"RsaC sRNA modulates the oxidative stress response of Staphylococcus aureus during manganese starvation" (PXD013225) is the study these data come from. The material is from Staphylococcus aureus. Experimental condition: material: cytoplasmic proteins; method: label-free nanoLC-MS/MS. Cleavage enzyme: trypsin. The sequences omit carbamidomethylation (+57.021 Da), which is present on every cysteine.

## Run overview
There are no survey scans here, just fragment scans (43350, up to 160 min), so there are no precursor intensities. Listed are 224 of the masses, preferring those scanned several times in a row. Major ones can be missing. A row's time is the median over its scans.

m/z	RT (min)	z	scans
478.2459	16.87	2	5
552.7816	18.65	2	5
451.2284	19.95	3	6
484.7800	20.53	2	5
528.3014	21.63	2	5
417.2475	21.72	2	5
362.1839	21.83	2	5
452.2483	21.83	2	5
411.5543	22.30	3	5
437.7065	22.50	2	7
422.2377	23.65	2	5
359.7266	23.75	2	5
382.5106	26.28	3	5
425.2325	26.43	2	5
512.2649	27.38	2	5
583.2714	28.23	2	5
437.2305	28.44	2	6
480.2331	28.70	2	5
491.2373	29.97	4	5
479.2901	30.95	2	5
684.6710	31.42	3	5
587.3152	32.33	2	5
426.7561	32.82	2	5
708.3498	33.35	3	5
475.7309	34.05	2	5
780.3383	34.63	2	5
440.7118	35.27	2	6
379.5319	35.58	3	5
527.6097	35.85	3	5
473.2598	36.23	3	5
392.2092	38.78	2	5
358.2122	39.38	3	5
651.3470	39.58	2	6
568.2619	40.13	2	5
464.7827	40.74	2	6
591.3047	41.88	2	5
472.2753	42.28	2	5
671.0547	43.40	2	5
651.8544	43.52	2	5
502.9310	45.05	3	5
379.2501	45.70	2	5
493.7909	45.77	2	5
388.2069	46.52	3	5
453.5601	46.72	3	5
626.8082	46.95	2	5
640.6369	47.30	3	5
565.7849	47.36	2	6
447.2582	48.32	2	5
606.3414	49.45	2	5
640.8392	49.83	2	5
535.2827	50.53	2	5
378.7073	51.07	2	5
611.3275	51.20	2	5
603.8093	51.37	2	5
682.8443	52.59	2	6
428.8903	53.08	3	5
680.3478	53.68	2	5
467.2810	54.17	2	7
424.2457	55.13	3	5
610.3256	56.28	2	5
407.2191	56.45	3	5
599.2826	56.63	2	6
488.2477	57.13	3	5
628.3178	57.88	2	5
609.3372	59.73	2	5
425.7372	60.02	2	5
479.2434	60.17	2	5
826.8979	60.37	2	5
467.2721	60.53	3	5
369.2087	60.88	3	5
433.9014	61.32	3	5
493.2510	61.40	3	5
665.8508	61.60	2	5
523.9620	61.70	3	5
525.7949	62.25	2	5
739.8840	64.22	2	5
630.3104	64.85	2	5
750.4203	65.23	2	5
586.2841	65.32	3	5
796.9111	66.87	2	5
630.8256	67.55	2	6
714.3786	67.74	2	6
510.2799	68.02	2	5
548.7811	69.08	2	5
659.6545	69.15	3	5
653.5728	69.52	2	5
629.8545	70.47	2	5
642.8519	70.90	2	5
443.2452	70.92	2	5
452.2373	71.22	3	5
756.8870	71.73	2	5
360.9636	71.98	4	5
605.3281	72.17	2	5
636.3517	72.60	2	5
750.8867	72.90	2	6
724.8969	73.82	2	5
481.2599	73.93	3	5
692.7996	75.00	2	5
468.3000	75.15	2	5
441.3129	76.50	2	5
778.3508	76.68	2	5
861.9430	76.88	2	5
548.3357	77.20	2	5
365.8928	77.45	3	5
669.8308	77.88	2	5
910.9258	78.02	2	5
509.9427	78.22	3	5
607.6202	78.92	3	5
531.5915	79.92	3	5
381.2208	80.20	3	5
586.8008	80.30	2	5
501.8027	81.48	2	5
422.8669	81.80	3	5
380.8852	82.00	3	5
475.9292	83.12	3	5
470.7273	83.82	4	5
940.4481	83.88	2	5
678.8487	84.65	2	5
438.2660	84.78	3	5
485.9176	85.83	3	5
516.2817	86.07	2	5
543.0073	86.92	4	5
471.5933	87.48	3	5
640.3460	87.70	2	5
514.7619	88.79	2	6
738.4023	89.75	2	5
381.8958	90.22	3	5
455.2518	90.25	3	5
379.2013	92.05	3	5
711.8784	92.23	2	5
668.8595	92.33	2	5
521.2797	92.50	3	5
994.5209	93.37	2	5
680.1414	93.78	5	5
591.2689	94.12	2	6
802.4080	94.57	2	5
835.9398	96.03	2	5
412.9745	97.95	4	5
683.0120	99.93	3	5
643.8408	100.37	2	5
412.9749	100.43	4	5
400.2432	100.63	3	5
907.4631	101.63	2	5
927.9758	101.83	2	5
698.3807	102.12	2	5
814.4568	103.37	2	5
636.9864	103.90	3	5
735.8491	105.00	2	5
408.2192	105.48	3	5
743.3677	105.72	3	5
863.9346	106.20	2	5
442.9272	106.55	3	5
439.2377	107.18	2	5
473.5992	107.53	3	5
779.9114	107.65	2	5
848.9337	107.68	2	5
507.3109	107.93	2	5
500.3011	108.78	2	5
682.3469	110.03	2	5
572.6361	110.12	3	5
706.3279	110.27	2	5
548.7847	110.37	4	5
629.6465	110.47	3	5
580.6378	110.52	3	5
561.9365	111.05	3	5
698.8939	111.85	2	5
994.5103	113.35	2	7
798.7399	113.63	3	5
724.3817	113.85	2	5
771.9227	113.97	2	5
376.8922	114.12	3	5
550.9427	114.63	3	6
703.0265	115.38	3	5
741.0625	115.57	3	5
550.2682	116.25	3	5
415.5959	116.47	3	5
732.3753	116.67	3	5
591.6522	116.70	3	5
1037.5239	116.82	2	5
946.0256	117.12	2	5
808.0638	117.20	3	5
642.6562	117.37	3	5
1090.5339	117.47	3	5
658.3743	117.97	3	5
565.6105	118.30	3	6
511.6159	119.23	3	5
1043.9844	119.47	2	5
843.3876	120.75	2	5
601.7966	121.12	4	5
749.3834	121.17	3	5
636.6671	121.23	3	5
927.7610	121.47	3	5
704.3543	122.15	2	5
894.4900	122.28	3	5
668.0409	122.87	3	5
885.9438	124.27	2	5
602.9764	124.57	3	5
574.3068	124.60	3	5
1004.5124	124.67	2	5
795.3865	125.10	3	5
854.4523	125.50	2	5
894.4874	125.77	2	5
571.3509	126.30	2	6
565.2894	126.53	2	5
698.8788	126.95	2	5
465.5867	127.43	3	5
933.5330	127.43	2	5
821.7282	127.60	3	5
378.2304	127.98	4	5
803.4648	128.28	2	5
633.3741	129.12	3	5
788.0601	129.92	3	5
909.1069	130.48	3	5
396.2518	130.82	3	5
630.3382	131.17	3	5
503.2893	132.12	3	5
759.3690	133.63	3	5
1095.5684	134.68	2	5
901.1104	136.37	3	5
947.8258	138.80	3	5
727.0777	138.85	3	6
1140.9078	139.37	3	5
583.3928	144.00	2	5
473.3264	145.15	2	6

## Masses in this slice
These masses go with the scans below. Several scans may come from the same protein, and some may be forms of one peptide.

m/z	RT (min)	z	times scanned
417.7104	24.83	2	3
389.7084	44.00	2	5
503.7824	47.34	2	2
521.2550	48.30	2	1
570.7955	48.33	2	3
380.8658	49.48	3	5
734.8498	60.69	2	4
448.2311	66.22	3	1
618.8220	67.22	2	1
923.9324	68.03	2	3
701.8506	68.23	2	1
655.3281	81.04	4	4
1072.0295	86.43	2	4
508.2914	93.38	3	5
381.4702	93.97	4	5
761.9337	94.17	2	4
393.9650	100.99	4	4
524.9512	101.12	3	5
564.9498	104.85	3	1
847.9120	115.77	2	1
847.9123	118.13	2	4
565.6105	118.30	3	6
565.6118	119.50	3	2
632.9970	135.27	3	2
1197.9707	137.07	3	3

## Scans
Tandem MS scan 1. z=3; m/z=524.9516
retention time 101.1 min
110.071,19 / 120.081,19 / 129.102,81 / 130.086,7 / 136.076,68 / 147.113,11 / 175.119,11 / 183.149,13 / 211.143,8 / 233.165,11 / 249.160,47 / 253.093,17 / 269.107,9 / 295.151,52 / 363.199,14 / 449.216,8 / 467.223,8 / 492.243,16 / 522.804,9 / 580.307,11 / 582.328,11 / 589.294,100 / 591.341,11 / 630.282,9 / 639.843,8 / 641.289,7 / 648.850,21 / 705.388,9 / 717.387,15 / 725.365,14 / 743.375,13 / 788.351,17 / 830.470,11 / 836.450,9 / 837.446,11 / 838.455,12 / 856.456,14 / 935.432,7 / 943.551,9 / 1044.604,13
Shortlist:
#1 YIDHTLLKPESTR (confidence 99%)
Source protein: Deoxyribose-phosphate aldolase 1 (deoC1, P61108)
Fragment assignments: y(1) 175.119, y(3) 363.199, y(4) 492.243, y(5) 589.294, y(5)^2 295.151, y(6) 717.387, y(7) 830.470, y(8) 943.551, y(9) 1044.604, y(9)^2 522.804, y(10)^2 591.341, y(11)^2 648.850, y(12)^2 705.388, b(5) 630.282, b(6) 743.375, b(7) 856.456, y(10)-18^2 582.328, y(11)-18^2 639.843, b(6)-18 725.365, b(7)-18 838.455, a(2) 249.160, internal DH 253.093, internal IDHT 467.223, imm. H 110.071, imm. Y 136.076

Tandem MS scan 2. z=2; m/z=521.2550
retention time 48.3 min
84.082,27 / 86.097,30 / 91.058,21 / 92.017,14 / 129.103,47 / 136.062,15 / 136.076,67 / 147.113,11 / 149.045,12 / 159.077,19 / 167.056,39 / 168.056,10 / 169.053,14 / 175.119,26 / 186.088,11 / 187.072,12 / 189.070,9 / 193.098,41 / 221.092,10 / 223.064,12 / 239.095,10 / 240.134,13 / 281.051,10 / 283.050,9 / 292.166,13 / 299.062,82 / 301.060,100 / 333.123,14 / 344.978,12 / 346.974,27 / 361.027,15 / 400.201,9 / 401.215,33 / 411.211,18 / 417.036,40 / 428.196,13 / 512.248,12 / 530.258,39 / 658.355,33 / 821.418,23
Shortlist:
#1 GYYKEPER (confidence 99%)
Source protein: Putative long chain fatty acid-CoA ligase VraA (bclA, A0A0D6GTD2)
Fragment assignments: y(1) 175.119, y(3) 401.215, y(4) 530.258, y(5) 658.355, y(6) 821.418, y(6)^2 411.211, b(2) 221.092, b(4) 512.248, a(2) 193.098, imm. K-17 84.082, imm. Y 136.076

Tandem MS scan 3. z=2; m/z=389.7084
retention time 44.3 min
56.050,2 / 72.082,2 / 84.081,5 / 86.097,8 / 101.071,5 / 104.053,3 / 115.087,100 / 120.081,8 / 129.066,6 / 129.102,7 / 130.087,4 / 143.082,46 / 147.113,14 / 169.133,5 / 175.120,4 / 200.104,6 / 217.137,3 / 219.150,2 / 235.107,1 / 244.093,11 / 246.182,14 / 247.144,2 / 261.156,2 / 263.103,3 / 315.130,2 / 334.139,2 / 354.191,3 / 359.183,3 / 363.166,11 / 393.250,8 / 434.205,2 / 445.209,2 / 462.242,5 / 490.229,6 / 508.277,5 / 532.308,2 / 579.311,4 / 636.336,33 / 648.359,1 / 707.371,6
Shortlist:
#1 AAGADFVK (confidence 99%)
Source protein: Deoxyribose-phosphate aldolase 1 (deoC1, P61108)
Fragment assignments: y(1) 147.113, y(2) 246.182, y(3) 393.250, y(4) 508.277, y(5) 579.311, y(6) 636.336, y(7) 707.371, y(7)^2 354.191, b(2) 143.082, b(3) 200.104, y(1)-18 129.102, y(1)-17 130.087, a(2) 115.087, internal AG-28 101.071, internal AG 129.066, internal FV-28 219.150, internal DF-28 235.107, internal GAD 244.093, internal FV 247.144, internal DF 263.103, internal AGAD 315.130, internal ADF 334.139, imm. V 72.082, imm. K-17 84.081, imm. F 120.081

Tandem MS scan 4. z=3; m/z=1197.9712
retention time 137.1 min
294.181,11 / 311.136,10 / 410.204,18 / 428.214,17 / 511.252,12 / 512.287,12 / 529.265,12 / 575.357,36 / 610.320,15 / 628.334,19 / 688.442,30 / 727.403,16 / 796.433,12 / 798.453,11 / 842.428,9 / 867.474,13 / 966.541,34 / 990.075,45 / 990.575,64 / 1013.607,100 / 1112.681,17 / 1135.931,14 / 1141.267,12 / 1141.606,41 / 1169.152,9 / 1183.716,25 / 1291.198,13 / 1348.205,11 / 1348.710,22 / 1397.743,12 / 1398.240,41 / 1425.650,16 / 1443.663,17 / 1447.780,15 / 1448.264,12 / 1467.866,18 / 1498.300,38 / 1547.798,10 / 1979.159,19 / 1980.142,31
Shortlist:
#1 GIPGSSVTVVDDEGNSVPANTKGNIAVPLDLPALFK (confidence 90%)
Source protein: Putative long chain fatty acid-CoA ligase VraA (bclA, A0A0D6GTD2)
Fragment assignments: y(2) 294.181, y(5) 575.357, y(6) 688.442, y(9) 1013.607, y(10) 1112.681, y(11) 1183.716, y(14) 1467.866, y(19) 1979.159, y(19)^2 990.075, y(26)^2 1348.205, y(27)^2 1397.743, y(34)^3 1141.267, internal PGSSV 428.214, internal PANTK 512.287, internal PGSSVT 529.265, y(19)^2+i 990.575, y(34)^3+i 1141.606, y(26)^2+i 1348.710

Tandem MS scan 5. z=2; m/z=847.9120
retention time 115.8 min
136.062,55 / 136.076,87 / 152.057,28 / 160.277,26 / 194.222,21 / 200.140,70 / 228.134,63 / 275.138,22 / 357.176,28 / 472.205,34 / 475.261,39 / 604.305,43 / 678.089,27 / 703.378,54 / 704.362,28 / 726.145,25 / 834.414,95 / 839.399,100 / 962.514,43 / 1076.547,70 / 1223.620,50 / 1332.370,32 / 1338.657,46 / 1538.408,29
Shortlist:
#1 NLEDFNKMVEAGATR (confidence 99%)
Source protein: Deoxyribose-phosphate aldolase 1 (deoC1, P61108) (or a close relative)
Fragment assignments: y(5) 475.261, y(6) 604.305, y(7) 703.378, y(8) 834.414, y(9) 962.514, y(10) 1076.547, y(11) 1223.620, y(12) 1338.657, b(2) 228.134, b(3) 357.176, b(4) 472.205, a(2) 200.140, p-17^2 839.399

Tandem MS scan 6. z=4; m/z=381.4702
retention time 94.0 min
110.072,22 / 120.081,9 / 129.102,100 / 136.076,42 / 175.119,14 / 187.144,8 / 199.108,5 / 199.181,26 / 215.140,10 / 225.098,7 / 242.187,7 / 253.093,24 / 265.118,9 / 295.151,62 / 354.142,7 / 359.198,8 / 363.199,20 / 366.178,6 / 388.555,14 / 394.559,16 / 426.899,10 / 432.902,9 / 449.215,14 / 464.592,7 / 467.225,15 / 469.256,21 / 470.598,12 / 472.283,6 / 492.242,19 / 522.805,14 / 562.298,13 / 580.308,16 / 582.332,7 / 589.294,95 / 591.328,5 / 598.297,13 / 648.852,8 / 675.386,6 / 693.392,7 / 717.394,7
Shortlist:
#1 LIDHTLLKPESTR (confidence 99%)
Source protein: a variant or close relative of Deoxyribose-phosphate aldolase 1 (deoC1, P61108)
Fragment assignments: y(1) 175.119, y(3) 363.199, y(4) 492.242, y(5) 589.294, y(5)^2 295.151, y(6) 717.394, y(6)^2 359.198, y(8)^2 472.283, y(9)^2 522.805, y(10)^3 394.559, y(11)^2 648.852, y(11)^3 432.902, y(12)^3 470.598, b(5) 580.308, b(6) 693.392, y(10)-18^2 582.332, b(5)-18 562.298, b(6)-18 675.386, a(2) 199.181, internal TL-28 187.144, internal TL 215.140, internal DH-28 225.098, internal LK 242.187, internal DH 253.093, internal DHT 354.142, internal IDH 366.178, internal IDHT 467.225, imm. H 110.072

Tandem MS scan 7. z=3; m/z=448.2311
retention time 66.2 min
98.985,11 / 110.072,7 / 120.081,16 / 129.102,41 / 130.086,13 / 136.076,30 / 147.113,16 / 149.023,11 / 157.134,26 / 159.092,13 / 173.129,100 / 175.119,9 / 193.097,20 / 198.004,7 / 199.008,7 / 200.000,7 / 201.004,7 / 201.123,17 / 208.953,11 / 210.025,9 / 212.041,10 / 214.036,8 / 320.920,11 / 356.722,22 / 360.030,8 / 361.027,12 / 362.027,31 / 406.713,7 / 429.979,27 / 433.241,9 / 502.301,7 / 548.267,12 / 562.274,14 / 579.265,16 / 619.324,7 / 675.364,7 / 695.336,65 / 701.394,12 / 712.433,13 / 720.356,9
Shortlist:
#1 GYYKEPERTAK isolated at M+1 (confidence 60%)
Source protein: Putative long chain fatty acid-CoA ligase VraA (bclA, A0A0D6GTD2), if the peptide is right
Fragment assignments: y(1) 147.113, y(6) 701.394, y(1)-18 129.102, y(1)-17 130.086, y(2)-17 201.123, y(7)-18^2 406.713, a(2) 193.097, imm. Y 136.076

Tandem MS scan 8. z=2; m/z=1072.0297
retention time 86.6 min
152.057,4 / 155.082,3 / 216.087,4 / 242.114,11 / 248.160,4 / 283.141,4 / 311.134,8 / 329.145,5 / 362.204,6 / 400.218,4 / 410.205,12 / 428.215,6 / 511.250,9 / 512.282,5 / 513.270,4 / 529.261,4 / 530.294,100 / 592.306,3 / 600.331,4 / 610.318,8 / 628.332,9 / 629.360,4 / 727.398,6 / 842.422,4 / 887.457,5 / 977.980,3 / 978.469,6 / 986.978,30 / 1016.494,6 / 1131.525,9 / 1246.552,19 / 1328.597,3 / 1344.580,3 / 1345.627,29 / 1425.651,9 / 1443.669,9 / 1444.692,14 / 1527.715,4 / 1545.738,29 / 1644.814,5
Shortlist:
#1 GIPGSSVTVVDDEGNSVPANTK (confidence 99%)
Source protein: Putative long chain fatty acid-CoA ligase VraA (bclA, A0A0D6GTD2)
Fragment assignments: y(2) 248.160, y(3) 362.204, y(5) 530.294, y(6) 629.360, y(9) 887.457, y(10) 1016.494, y(11) 1131.525, y(12) 1246.552, y(13) 1345.627, y(14) 1444.692, y(15) 1545.738, y(16) 1644.814, y(20)^2 986.978, y(5)-18 512.282, y(5)-17 513.270, y(13)-17 1328.597, y(15)-18 1527.715, y(20)-18^2 977.980, y(20)-17^2 978.469, internal PG 155.082, internal PGS 242.114, internal PAN 283.141, internal PGSS 329.145, internal PGSSV 428.215, internal PGSSVT 529.261

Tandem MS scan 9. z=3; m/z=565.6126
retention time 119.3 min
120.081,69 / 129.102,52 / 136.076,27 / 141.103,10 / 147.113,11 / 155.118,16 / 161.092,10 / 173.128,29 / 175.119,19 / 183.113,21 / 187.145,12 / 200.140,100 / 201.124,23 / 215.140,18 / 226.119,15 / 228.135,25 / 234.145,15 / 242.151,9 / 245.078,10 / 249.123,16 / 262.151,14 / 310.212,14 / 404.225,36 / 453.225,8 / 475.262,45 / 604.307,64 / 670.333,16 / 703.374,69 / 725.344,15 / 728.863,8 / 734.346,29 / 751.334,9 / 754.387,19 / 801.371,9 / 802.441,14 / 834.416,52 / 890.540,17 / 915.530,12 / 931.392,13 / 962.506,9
Same neutral mass as scan 5, in a different charge state, but 4 min later. Shared peaks include that scan's b(2), y(5), y(6), y(7), y(8) and y(9).
Shortlist:
#1 NLEDFNKMVEAGATR (confidence 99%)
Source protein: Deoxyribose-phosphate aldolase 1 (deoC1, P61108) (or a close relative)
Fragment assignments: y(1) 175.119, y(4) 404.225, y(5) 475.262, y(6) 604.307, y(7) 703.374, y(8) 834.416, y(9) 962.506, y(13)^2 734.346, b(2) 228.135, y(13)-18^2 725.344, a(2) 200.140, internal ED 245.078, imm. F 120.081

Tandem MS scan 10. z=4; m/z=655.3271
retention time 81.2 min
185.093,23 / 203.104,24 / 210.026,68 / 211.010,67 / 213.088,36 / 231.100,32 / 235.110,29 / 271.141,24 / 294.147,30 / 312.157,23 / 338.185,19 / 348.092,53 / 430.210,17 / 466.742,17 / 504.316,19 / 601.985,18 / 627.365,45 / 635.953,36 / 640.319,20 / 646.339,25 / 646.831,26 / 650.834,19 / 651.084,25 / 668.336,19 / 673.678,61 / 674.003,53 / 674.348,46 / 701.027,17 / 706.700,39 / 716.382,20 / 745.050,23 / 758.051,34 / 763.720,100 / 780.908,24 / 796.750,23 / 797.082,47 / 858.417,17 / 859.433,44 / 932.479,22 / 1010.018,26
Shortlist:
#1 AAGADFVKTSTGFAGGGATAEDVKLM(ox)K isolated at M+2 (confidence 40%)
Source protein: Deoxyribose-phosphate aldolase 1 (deoC1, P61108), if the peptide is right
Fragment assignments: y(2) 294.147, y(13)^2 646.831, b(4) 271.141, y(8)-17 932.479, y(8)-17^2 466.742

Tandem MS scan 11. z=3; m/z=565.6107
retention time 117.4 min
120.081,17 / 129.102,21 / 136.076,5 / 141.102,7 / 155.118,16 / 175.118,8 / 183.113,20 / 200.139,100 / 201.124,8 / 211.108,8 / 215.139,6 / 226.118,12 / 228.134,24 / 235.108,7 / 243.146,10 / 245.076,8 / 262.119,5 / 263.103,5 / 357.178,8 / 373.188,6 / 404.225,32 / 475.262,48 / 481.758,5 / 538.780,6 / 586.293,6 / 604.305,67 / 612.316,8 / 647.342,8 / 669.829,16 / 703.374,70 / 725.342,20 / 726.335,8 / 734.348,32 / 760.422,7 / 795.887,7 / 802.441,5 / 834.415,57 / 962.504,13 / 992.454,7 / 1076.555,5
Same neutral mass as scan 5, in a different charge state, but 2 min later. The peaks in common include that scan's b(2), b(3), y(5), y(6), y(7), y(8), y(9) and y(10).
Shortlist:
#1 NLEDFNKMVEAGATR (confidence 99%)
Source protein: Deoxyribose-phosphate aldolase 1 (deoC1, P61108) (or a close relative)
Fragment assignments: y(1) 175.118, y(4) 404.225, y(5) 475.262, y(6) 604.305, y(7) 703.374, y(8) 834.415, y(9) 962.504, y(9)^2 481.758, y(10) 1076.555, y(10)^2 538.780, y(11)^2 612.316, y(12)^2 669.829, y(13)^2 734.348, b(2) 228.134, b(3) 357.178, b(8) 992.454, y(6)-18 586.293, y(13)-18^2 725.342, b(2)-17 211.108, a(2) 200.139, internal DF-28 235.108, internal NK 243.146, internal ED 245.076, internal FN 262.119, internal DF 263.103, imm. F 120.081

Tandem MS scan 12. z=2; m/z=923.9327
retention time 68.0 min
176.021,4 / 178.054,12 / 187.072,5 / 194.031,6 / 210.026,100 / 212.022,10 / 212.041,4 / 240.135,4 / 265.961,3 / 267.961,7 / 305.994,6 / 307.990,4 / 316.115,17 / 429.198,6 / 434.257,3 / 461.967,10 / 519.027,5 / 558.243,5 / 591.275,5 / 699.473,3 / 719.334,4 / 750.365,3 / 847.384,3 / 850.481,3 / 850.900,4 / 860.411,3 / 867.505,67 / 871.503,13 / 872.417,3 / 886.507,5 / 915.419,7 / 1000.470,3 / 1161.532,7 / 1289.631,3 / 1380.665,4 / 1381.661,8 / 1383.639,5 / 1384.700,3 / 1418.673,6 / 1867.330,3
Shortlist:
#1 DAEIEKWQQQKDSNQ (confidence 99%)
Source protein: Putative long chain fatty acid-CoA ligase VraA (bclA, A0A0D6GTD2)
Fragment assignments: y(5) 591.275, y(6) 719.334, y(9) 1161.532, y(10) 1289.631, y(11) 1418.673, b(2) 187.072, b(3) 316.115, b(4) 429.198, b(5) 558.243, b(7) 872.417, b(8) 1000.470, b(11) 1384.700, b(12)^2 750.365, b(14)^2 850.900, p-17^2 915.419

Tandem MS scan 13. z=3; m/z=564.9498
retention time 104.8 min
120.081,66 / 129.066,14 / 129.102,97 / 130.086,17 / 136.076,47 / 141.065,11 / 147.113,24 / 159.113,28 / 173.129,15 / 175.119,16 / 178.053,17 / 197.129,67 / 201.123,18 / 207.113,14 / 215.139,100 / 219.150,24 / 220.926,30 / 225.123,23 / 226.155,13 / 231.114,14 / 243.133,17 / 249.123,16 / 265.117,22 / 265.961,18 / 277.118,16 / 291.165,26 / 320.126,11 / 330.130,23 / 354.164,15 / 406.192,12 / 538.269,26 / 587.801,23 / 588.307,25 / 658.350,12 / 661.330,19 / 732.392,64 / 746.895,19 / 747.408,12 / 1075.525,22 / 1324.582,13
Shortlist:
#1 EIEFVDDLPKTN(deam)SGK (confidence 98%)
Source protein: Putative long chain fatty acid-CoA ligase VraA (bclA, A0A0D6GTD2)
Fragment assignments: y(1) 147.113, y(3) 291.165, y(4) 406.192, y(7) 732.392, y(10) 1075.525, y(10)^2 538.269, y(11)^2 587.801, y(12)^2 661.330, b(2) 243.133, y(1)-18 129.102, y(1)-17 130.086, b(2)-18 225.123, b(3)-18 354.164, a(2) 215.139, internal PK 226.155, internal EF-28 249.123, internal EF 277.118, internal VDD 330.130, imm. F 120.081, y(11)^2+i 588.307

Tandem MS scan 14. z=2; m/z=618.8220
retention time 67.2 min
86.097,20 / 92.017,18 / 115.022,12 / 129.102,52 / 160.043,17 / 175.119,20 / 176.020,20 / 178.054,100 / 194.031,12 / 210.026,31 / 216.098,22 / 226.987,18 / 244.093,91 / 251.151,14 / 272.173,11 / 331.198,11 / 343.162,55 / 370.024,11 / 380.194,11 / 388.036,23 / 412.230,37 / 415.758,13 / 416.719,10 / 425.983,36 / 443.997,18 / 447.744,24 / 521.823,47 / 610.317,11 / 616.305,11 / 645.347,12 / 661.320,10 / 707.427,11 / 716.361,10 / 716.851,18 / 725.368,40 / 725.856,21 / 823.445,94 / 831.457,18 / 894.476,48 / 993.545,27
Shortlist:
#1 NEVAPYKYPR (confidence 99%)
Source protein: Putative long chain fatty acid-CoA ligase VraA (bclA, A0A0D6GTD2)
Fragment assignments: y(1) 175.119, y(2) 272.173, y(6) 823.445, y(6)^2 412.230, y(7) 894.476, y(7)^2 447.744, y(8) 993.545, b(2) 244.093, b(3) 343.162, a(2) 216.098, p-17^2 610.317

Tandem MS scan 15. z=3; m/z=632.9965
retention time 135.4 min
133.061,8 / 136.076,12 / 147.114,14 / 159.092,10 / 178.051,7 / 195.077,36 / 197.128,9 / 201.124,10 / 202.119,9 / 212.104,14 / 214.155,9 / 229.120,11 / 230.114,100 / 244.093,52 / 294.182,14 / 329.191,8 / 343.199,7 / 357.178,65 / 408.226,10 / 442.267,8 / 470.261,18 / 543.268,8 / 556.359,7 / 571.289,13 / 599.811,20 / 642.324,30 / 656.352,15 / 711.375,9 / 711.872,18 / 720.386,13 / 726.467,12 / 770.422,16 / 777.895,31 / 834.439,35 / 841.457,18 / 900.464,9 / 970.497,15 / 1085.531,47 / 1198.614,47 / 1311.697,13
Shortlist:
#1 TQIDQIIDEAKAYNFK (confidence 99%)
Source protein: Deoxyribose-phosphate aldolase 1 (deoC1, P61108)
Fragment assignments: y(1) 147.114, y(2) 294.182, y(3) 408.226, y(4) 571.289, y(5) 642.324, y(6) 770.422, y(7) 841.457, y(8) 970.497, y(9) 1085.531, y(9)^2 543.268, y(10) 1198.614, y(10)^2 599.811, y(11) 1311.697, y(11)^2 656.352, y(12)^2 720.386, y(13)^2 777.895, y(14)^2 834.439, b(2) 230.114, b(3) 343.199, y(12)-18^2 711.375, y(12)-17^2 711.872, b(2)-18 212.104, a(2) 202.119, internal ID-28 201.124, internal ID 229.120, internal DQ 244.093, internal QID 357.178, internal IDQI 470.261, imm. Y 136.076

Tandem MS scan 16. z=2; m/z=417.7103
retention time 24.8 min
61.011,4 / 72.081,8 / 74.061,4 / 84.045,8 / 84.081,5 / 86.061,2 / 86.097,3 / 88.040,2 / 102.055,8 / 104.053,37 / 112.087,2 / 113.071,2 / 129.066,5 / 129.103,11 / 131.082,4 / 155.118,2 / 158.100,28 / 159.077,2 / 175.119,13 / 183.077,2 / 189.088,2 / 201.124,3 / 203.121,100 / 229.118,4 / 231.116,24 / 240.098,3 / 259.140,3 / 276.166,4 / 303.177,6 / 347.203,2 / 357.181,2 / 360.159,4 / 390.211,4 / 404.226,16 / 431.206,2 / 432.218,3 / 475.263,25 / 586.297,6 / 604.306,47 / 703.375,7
Compared with scan 5, this peptide measures about 860.40 Da lighter. Recurring here: that scan's y(5), y(6) and y(7).
Shortlist:
#1 MVEAGATR (confidence 99%)
Source protein: Deoxyribose-phosphate aldolase 1 (deoC1, P61108) (or a close relative)
Fragment assignments: y(1) 175.119, y(2) 276.166, y(3) 347.203, y(4) 404.226, y(5) 475.263, y(6) 604.306, y(7) 703.375, b(2) 231.116, b(3) 360.159, y(2)-17 259.140, y(6)-18 586.297, a(2) 203.121, internal AG 129.066, internal VE-28 201.124, internal VE 229.118, imm. V 72.081, imm. T 74.061, imm. E-18 84.045, imm. E 102.055, imm. M 104.053, imm. R-17 112.087

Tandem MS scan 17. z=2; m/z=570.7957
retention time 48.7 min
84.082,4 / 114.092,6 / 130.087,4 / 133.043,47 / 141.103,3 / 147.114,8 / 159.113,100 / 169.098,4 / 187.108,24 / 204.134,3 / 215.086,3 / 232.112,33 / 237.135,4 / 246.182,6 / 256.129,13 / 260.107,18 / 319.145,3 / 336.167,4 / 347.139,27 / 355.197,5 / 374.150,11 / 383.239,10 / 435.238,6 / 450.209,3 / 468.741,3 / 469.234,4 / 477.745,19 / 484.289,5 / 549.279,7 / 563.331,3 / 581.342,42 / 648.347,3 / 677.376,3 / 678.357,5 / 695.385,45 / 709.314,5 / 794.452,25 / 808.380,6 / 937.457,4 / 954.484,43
Shortlist:
#1 SVCVNPTHVK (confidence 99%)
Source protein: Deoxyribose-phosphate aldolase 1 (deoC1, P61108) (or a close relative)
Fragment assignments: y(1) 147.114, y(2) 246.182, y(3) 383.239, y(4) 484.289, y(5) 581.342, y(6) 695.385, y(7) 794.452, y(8) 954.484, y(8)^2 477.745, b(2) 187.108, b(3) 347.139, y(1)-17 130.087, y(5)-18 563.331, y(6)-18 677.376, y(6)-17 678.357, y(8)-17 937.457, y(8)-18^2 468.741, y(8)-17^2 469.234, b(2)-18 169.098, a(2) 159.113, a(3) 319.145, internal VC-28 232.112, internal HV 237.135, internal VC 260.107, internal PTH 336.167, internal CVN 374.150, internal PTHV 435.238, internal NPTH 450.209, imm. K-17 84.082, imm. C(cam) 133.043

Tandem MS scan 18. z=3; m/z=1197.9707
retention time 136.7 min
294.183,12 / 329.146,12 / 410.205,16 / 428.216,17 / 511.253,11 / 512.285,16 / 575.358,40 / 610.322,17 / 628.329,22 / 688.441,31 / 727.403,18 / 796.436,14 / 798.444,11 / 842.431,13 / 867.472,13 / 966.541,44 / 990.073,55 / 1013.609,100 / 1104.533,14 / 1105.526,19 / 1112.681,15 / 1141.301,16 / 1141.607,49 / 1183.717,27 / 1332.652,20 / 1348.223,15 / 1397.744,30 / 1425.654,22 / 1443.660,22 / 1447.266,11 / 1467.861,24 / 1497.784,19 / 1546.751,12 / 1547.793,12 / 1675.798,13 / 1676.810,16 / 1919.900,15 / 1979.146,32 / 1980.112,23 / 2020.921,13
The same precursor as scan 4 and at about the same time. The peaks in common include that scan's y(9), y(10), y(11), y(14), y(19), y(19)^2, y(26)^2 and y(27)^2.
Shortlist:
#1 GIPGSSVTVVDDEGNSVPANTKGNIAVPLDLPALFK (confidence 90%)
Source protein: Putative long chain fatty acid-CoA ligase VraA (bclA, A0A0D6GTD2)
Fragment assignments: y(2) 294.183, y(5) 575.358, y(6) 688.441, y(9) 1013.609, y(10) 1112.681, y(11) 1183.717, y(14) 1467.861, y(19) 1979.146, y(19)^2 990.073, y(26)^2 1348.223, y(27)^2 1397.744, y(28)^2 1447.266, y(29)^2 1497.784, b(9) 798.444, internal PGSS 329.146, internal PGSSV 428.216, internal PANTK 512.285

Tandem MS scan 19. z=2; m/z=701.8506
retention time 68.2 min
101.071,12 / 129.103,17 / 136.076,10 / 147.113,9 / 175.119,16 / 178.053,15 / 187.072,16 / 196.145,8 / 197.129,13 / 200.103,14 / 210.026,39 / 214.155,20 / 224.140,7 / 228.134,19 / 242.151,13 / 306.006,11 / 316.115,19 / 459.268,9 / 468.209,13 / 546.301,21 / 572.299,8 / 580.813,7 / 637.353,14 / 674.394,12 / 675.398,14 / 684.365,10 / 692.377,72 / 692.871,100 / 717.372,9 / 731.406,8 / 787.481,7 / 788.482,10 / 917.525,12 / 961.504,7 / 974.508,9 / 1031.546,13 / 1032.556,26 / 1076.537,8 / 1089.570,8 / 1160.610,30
Compared with scan 12, this peptide measures about 444.16 Da lighter. The peaks in common include that scan's b(2) and b(3). Moved by the same mass: that scan's y(5) to 147.113 (y(1) here), y(9) to 717.372 (y(5) here), y(11) to 974.508 (y(7) here).
Shortlist:
#1 DAEIEKWQQQK (confidence 90%)
Source protein: Putative long chain fatty acid-CoA ligase VraA (bclA, A0A0D6GTD2)
Fragment assignments: y(1) 147.113, y(5) 717.372, y(7) 974.508, b(2) 187.072, b(3) 316.115, y(1)-18 129.103, imm. Q 101.071
Probable co-eluting peptide: QLQDELKSQGVR (2+, m/z 700.88): y(1) 175.119, b(2) 242.151, y(4) 459.268, y(5) 546.301, y(6) 674.394, y(7) 787.481, y(9) 1031.546

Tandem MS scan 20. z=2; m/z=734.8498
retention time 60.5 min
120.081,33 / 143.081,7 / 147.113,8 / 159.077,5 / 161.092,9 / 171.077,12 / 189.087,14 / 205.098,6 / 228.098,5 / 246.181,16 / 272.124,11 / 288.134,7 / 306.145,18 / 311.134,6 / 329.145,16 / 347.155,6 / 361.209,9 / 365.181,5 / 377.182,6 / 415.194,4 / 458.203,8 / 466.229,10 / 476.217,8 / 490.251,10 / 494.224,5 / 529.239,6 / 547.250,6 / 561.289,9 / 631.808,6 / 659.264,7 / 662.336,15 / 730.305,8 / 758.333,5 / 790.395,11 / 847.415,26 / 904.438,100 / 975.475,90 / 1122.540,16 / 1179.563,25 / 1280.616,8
Shortlist:
#1 TSTGFAGGGATAEDVK (confidence 99%)
Source protein: Deoxyribose-phosphate aldolase 1 (deoC1, P61108) (or a close relative)
Fragment assignments: y(1) 147.113, y(2) 246.181, y(3) 361.209, y(4) 490.251, y(5) 561.289, y(6) 662.336, y(8) 790.395, y(9) 847.415, y(10) 904.438, y(11) 975.475, y(12) 1122.540, y(13) 1179.563, y(14) 1280.616, b(2) 189.087, b(4) 347.155, b(5) 494.224, y(14)-18^2 631.808, b(2)-18 171.077, b(3)-18 272.124, b(4)-18 329.145, b(5)-18 476.217, b(6)-18 547.250, a(2) 161.092, a(5) 466.229, internal TG 159.077, internal GF 205.098, internal TGF-18 288.134, internal TGF 306.145, internal TGFA 377.182, imm. F 120.081

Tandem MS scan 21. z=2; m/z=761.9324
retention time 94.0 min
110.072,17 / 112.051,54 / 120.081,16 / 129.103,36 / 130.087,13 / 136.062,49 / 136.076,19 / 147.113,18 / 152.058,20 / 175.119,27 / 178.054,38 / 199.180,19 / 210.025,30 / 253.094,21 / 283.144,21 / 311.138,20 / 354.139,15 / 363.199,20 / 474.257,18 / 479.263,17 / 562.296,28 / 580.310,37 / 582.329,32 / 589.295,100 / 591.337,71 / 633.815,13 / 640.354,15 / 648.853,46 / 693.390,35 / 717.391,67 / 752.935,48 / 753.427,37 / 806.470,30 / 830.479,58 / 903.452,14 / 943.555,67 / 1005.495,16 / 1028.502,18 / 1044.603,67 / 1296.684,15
Same neutral mass as scan 6, in a different charge state and at about the same time. Shared peaks include that scan's b(5), b(6), y(1), y(3), y(5), y(6) and y(11)^2.
Shortlist:
#1 LIDHTLLKPESTR (confidence 99%)
Source protein: a variant or close relative of Deoxyribose-phosphate aldolase 1 (deoC1, P61108)
Fragment assignments: y(1) 175.119, y(3) 363.199, y(5) 589.295, y(6) 717.391, y(7) 830.479, y(8) 943.555, y(9) 1044.603, y(10)^2 591.337, y(11) 1296.684, y(11)^2 648.853, b(4) 479.263, b(5) 580.310, b(6) 693.390, b(7) 806.470, y(10)-18^2 582.329, b(5)-18 562.296, a(2) 199.180, p-18^2 752.935, p-17^2 753.427, internal DH 253.094, internal DHT 354.139, imm. H 110.072

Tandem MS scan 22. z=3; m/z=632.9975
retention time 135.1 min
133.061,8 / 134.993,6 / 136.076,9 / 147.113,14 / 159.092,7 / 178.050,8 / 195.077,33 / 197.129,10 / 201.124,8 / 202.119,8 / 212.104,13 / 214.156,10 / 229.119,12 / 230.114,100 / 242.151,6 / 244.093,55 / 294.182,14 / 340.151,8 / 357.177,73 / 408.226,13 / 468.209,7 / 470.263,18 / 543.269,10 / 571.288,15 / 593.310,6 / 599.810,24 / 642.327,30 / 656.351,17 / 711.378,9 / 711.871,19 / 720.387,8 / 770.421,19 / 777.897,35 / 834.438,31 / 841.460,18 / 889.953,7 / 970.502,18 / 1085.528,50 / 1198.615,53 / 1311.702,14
Same precursor as scan 15 and at about the same time. Shared peaks include scan 15's y(9)^2, y(10), y(10)^2, y(11), y(11)^2, y(12)^2, y(13)^2 and y(14)^2.
Shortlist:
#1 TQIDQIIDEAKAYNFK (confidence 99%)
Source protein: Deoxyribose-phosphate aldolase 1 (deoC1, P61108)
Fragment assignments: y(1) 147.113, y(2) 294.182, y(3) 408.226, y(4) 571.288, y(5) 642.327, y(6) 770.421, y(7) 841.460, y(8) 970.502, y(9) 1085.528, y(9)^2 543.269, y(10) 1198.615, y(10)^2 599.810, y(11) 1311.702, y(11)^2 656.351, y(12)^2 720.387, y(13)^2 777.897, y(14)^2 834.438, b(2) 230.114, y(12)-18^2 711.378, y(12)-17^2 711.871, y(15)-17^2 889.953, b(2)-18 212.104, a(2) 202.119, internal ID-28 201.124, internal QI-28 214.156, internal ID 229.119, internal QI 242.151, internal DQ 244.093, internal QID 357.177, internal IDQI 470.263, imm. Y 136.076

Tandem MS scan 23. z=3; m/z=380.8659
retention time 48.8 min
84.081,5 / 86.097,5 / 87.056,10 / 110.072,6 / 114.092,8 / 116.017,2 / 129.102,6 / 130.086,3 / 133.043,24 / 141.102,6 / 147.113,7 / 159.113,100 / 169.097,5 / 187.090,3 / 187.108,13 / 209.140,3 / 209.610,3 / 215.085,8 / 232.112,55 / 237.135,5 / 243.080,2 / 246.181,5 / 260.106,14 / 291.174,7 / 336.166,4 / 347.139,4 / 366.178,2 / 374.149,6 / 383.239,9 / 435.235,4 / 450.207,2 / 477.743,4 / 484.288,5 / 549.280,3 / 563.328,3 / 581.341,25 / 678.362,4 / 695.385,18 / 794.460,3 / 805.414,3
Same neutral mass as scan 17, in a different charge state and at about the same time. Recurring here: scan 17's y(1), y(2), y(3), y(4), y(5), y(6), y(7) and y(8)^2.
Shortlist:
#1 SVCVNPTHVK (confidence 99%)
Source protein: Deoxyribose-phosphate aldolase 1 (deoC1, P61108) (or a close relative)
Fragment assignments: y(1) 147.113, y(2) 246.181, y(3) 383.239, y(4) 484.288, y(5) 581.341, y(5)^2 291.174, y(6) 695.385, y(7) 794.460, y(8)^2 477.743, b(2) 187.108, b(3) 347.139, y(1)-18 129.102, y(1)-17 130.086, y(5)-18 563.328, y(6)-17 678.362, b(2)-18 169.097, a(2) 159.113, internal HV-28 209.140, internal VC-28 232.112, internal HV 237.135, internal VC 260.106, internal PTH 336.166, internal CVN 374.149, internal PTHV 435.235, internal NPTH 450.207, imm. K-17 84.081, imm. N 87.056, imm. H 110.072, imm. C(cam) 133.043

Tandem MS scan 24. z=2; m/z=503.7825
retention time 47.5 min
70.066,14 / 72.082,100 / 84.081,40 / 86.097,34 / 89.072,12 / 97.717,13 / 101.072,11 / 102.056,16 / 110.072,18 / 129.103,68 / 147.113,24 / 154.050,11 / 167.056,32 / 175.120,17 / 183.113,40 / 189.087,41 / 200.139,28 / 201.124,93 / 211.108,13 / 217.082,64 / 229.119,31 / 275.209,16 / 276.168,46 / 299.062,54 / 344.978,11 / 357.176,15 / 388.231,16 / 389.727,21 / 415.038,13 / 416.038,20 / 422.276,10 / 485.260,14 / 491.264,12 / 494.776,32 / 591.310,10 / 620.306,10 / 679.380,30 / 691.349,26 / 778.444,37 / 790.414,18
Shortlist:
#1 EVVEQFKK (confidence 99%)
Source protein: Putative long chain fatty acid-CoA ligase VraA (bclA, A0A0D6GTD2)
Fragment assignments: y(1) 147.113, y(2) 275.209, y(3) 422.276, y(5) 679.380, y(6) 778.444, y(6)^2 389.727, b(2) 229.119, y(1)-18 129.103, b(2)-18 211.108, a(1) 102.056, a(2) 201.124, p-18^2 494.776, internal VEQ 357.176, imm. V 72.082, imm. K-17 84.081, imm. Q 101.072

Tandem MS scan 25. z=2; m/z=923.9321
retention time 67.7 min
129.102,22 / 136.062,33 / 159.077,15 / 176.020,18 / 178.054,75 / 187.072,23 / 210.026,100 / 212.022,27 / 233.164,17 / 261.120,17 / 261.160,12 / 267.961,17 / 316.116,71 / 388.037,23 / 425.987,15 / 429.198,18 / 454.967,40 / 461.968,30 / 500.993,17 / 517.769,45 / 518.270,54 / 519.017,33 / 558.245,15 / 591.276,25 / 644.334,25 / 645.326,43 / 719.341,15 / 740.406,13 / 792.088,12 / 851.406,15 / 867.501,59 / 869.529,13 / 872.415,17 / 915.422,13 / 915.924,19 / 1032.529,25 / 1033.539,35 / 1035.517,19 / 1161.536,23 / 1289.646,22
Same precursor as scan 12 and at about the same time. Recurring here: scan 12's b(3), b(4), b(5), b(7), y(5), y(6), y(9) and y(10).
Shortlist:
#1 DAEIEKWQQQKDSNQ (confidence 99%)
Source protein: Putative long chain fatty acid-CoA ligase VraA (bclA, A0A0D6GTD2)
Fragment assignments: y(2) 261.120, y(5) 591.276, y(6) 719.341, y(9) 1161.536, y(10) 1289.646, y(10)^2 645.326, b(2) 187.072, b(3) 316.116, b(4) 429.198, b(5) 558.245, b(7) 872.415, a(2) 159.077, p-17^2 915.422, p-17^2+i 915.924

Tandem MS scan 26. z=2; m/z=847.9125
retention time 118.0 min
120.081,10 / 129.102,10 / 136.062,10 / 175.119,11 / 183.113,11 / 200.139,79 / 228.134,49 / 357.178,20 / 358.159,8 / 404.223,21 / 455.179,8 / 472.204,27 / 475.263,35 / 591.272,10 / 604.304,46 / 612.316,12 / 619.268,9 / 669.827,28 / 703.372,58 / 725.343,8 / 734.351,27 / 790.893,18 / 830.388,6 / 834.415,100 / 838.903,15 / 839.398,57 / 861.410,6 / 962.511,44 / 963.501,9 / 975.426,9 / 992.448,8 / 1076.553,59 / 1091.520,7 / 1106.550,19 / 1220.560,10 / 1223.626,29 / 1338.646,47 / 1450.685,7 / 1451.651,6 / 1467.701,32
Same neutral mass as scan 11, in a different charge state. Recurring here: scan 11's y(6), y(7), y(8), y(9), y(10), y(11)^2, y(12)^2 and y(13)^2.
Shortlist:
#1 NLEDFNKMVEAGATR (confidence 99%)
Source protein: Deoxyribose-phosphate aldolase 1 (deoC1, P61108) (or a close relative)
Fragment assignments: y(1) 175.119, y(4) 404.223, y(5) 475.263, y(6) 604.304, y(7) 703.372, y(8) 834.415, y(9) 962.511, y(10) 1076.553, y(11) 1223.626, y(11)^2 612.316, y(12) 1338.646, y(12)^2 669.827, y(13) 1467.701, y(13)^2 734.351, y(14)^2 790.893, b(2) 228.134, b(3) 357.178, b(4) 472.204, b(5) 619.268, b(7) 861.410, b(8) 992.448, b(9) 1091.520, b(10) 1220.560, y(13)-18^2 725.343, b(4)-17 455.179, b(8)-17 975.426, a(2) 200.139, p-18^2 838.903, p-17^2 839.398, internal LED 358.159, imm. F 120.081

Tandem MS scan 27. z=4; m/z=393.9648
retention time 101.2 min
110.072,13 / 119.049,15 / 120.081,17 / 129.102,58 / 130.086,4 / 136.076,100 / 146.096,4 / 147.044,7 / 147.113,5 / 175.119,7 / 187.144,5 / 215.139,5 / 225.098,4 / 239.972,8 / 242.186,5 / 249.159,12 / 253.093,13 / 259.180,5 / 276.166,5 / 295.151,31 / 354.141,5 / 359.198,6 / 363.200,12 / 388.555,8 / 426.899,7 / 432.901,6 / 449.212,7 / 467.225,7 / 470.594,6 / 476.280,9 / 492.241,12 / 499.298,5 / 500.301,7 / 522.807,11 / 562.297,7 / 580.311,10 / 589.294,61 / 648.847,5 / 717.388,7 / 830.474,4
The same neutral mass as scan 1, in a different charge state and at about the same time. Recurring here: scan 1's y(3), y(4), y(5), y(5)^2, y(6), y(7), y(9)^2 and y(11)^2.
Shortlist:
#1 YIDHTLLKPESTR (confidence 99%)
Source protein: Deoxyribose-phosphate aldolase 1 (deoC1, P61108)
Fragment assignments: y(1) 175.119, y(2) 276.166, y(3) 363.200, y(4) 492.241, y(5) 589.294, y(5)^2 295.151, y(6) 717.388, y(6)^2 359.198, y(7) 830.474, y(9)^2 522.807, y(11)^2 648.847, y(11)^3 432.901, y(12)^3 470.594, a(2) 249.159, internal TL-28 187.144, internal TL 215.139, internal DH-28 225.098, internal LK 242.186, internal DH 253.093, internal DHT 354.141, internal IDHT 467.225, imm. H 110.072, imm. Y 136.076

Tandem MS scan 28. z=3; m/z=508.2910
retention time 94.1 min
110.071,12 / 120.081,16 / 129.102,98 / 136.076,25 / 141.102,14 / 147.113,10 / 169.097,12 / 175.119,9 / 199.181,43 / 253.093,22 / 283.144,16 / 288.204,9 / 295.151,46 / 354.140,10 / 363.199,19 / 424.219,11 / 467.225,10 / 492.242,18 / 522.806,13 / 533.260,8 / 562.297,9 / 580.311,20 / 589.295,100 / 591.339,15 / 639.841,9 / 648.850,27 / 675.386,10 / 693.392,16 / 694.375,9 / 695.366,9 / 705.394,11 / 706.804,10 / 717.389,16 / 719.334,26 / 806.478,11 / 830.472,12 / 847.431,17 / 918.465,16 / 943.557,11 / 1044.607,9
The same neutral mass as scan 6, in a different charge state and at about the same time. Shared peaks include scan 6's y(1), y(3), y(4), y(5), y(5)^2, y(6), y(9)^2 and y(11)^2.
Shortlist:
#1 LIDHTLLKPESTR (confidence 99%)
Source protein: a variant or close relative of Deoxyribose-phosphate aldolase 1 (deoC1, P61108)
Fragment assignments: y(1) 175.119, y(3) 363.199, y(4) 492.242, y(5) 589.295, y(5)^2 295.151, y(6) 717.389, y(7) 830.472, y(8) 943.557, y(9) 1044.607, y(9)^2 522.806, y(10)^2 591.339, y(11)^2 648.850, y(12)^2 705.394, b(5) 580.311, b(6) 693.392, b(7) 806.478, y(11)-18^2 639.841, b(5)-18 562.297, b(6)-18 675.386, a(2) 199.181, internal DH 253.093, internal DHT 354.140, internal IDHT 467.225, imm. H 110.071

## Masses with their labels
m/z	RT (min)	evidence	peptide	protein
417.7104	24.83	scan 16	MVEAGATR	deoC1 (or a close relative)
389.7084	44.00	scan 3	AAGADFVK	deoC1
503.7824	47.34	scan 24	EVVEQFKK	bclA
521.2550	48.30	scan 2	GYYKEPER	bclA
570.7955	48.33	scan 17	SVCVNPTHVK	deoC1 (or a close relative)
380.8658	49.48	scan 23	SVCVNPTHVK	deoC1 (or a close relative)
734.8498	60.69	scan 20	TSTGFAGGGATAEDVK	deoC1 (or a close relative)
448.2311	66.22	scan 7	GYYKEPERTAK isolated at M+1 (uncertain)	bclA, if the peptide is right
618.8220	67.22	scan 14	NEVAPYKYPR	bclA
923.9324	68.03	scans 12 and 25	DAEIEKWQQQKDSNQ	bclA
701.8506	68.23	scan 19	DAEIEKWQQQK	bclA
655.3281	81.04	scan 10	AAGADFVKTSTGFAGGGATAEDVKLM(ox)K isolated at M+2 (only a guess)	deoC1, if the peptide is right
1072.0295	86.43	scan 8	GIPGSSVTVVDDEGNSVPANTK	bclA
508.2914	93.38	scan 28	LIDHTLLKPESTR	a variant or close relative of deoC1
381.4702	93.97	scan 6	LIDHTLLKPESTR	a variant or close relative of deoC1
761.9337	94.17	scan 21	LIDHTLLKPESTR	a variant or close relative of deoC1
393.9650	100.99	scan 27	YIDHTLLKPESTR	deoC1
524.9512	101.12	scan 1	YIDHTLLKPESTR	deoC1
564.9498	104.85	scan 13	EIEFVDDLPKTN(deam)SGK	bclA
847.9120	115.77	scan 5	NLEDFNKMVEAGATR	deoC1 (or a close relative)
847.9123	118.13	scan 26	NLEDFNKMVEAGATR	deoC1 (or a close relative)
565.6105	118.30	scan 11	NLEDFNKMVEAGATR	deoC1 (or a close relative)
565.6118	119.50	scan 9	NLEDFNKMVEAGATR	deoC1 (or a close relative)
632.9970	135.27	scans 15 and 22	TQIDQIIDEAKAYNFK	deoC1
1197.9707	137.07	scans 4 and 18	GIPGSSVTVVDDEGNSVPANTKGNIAVPLDLPALFK	bclA

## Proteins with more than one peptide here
- Scans 1, 3, 5, 6, 9, 11, 15, 16, 17, 20, 21, 22, 23, 26, 27 and 28: 8 peptides of Deoxyribose-phosphate aldolase 1 (deoC1, P61108) or of its close relatives. Scan 10 may belong here too.
- Scans 2, 4, 8, 12, 13, 14, 18, 19, 24 and 25: 8 peptides of Putative long chain fatty acid-CoA ligase VraA (bclA, A0A0D6GTD2). These scans cover residues 309-316, 351-394, 493-517 and 525-539 of its 539 residues. Scan 7 may belong here too.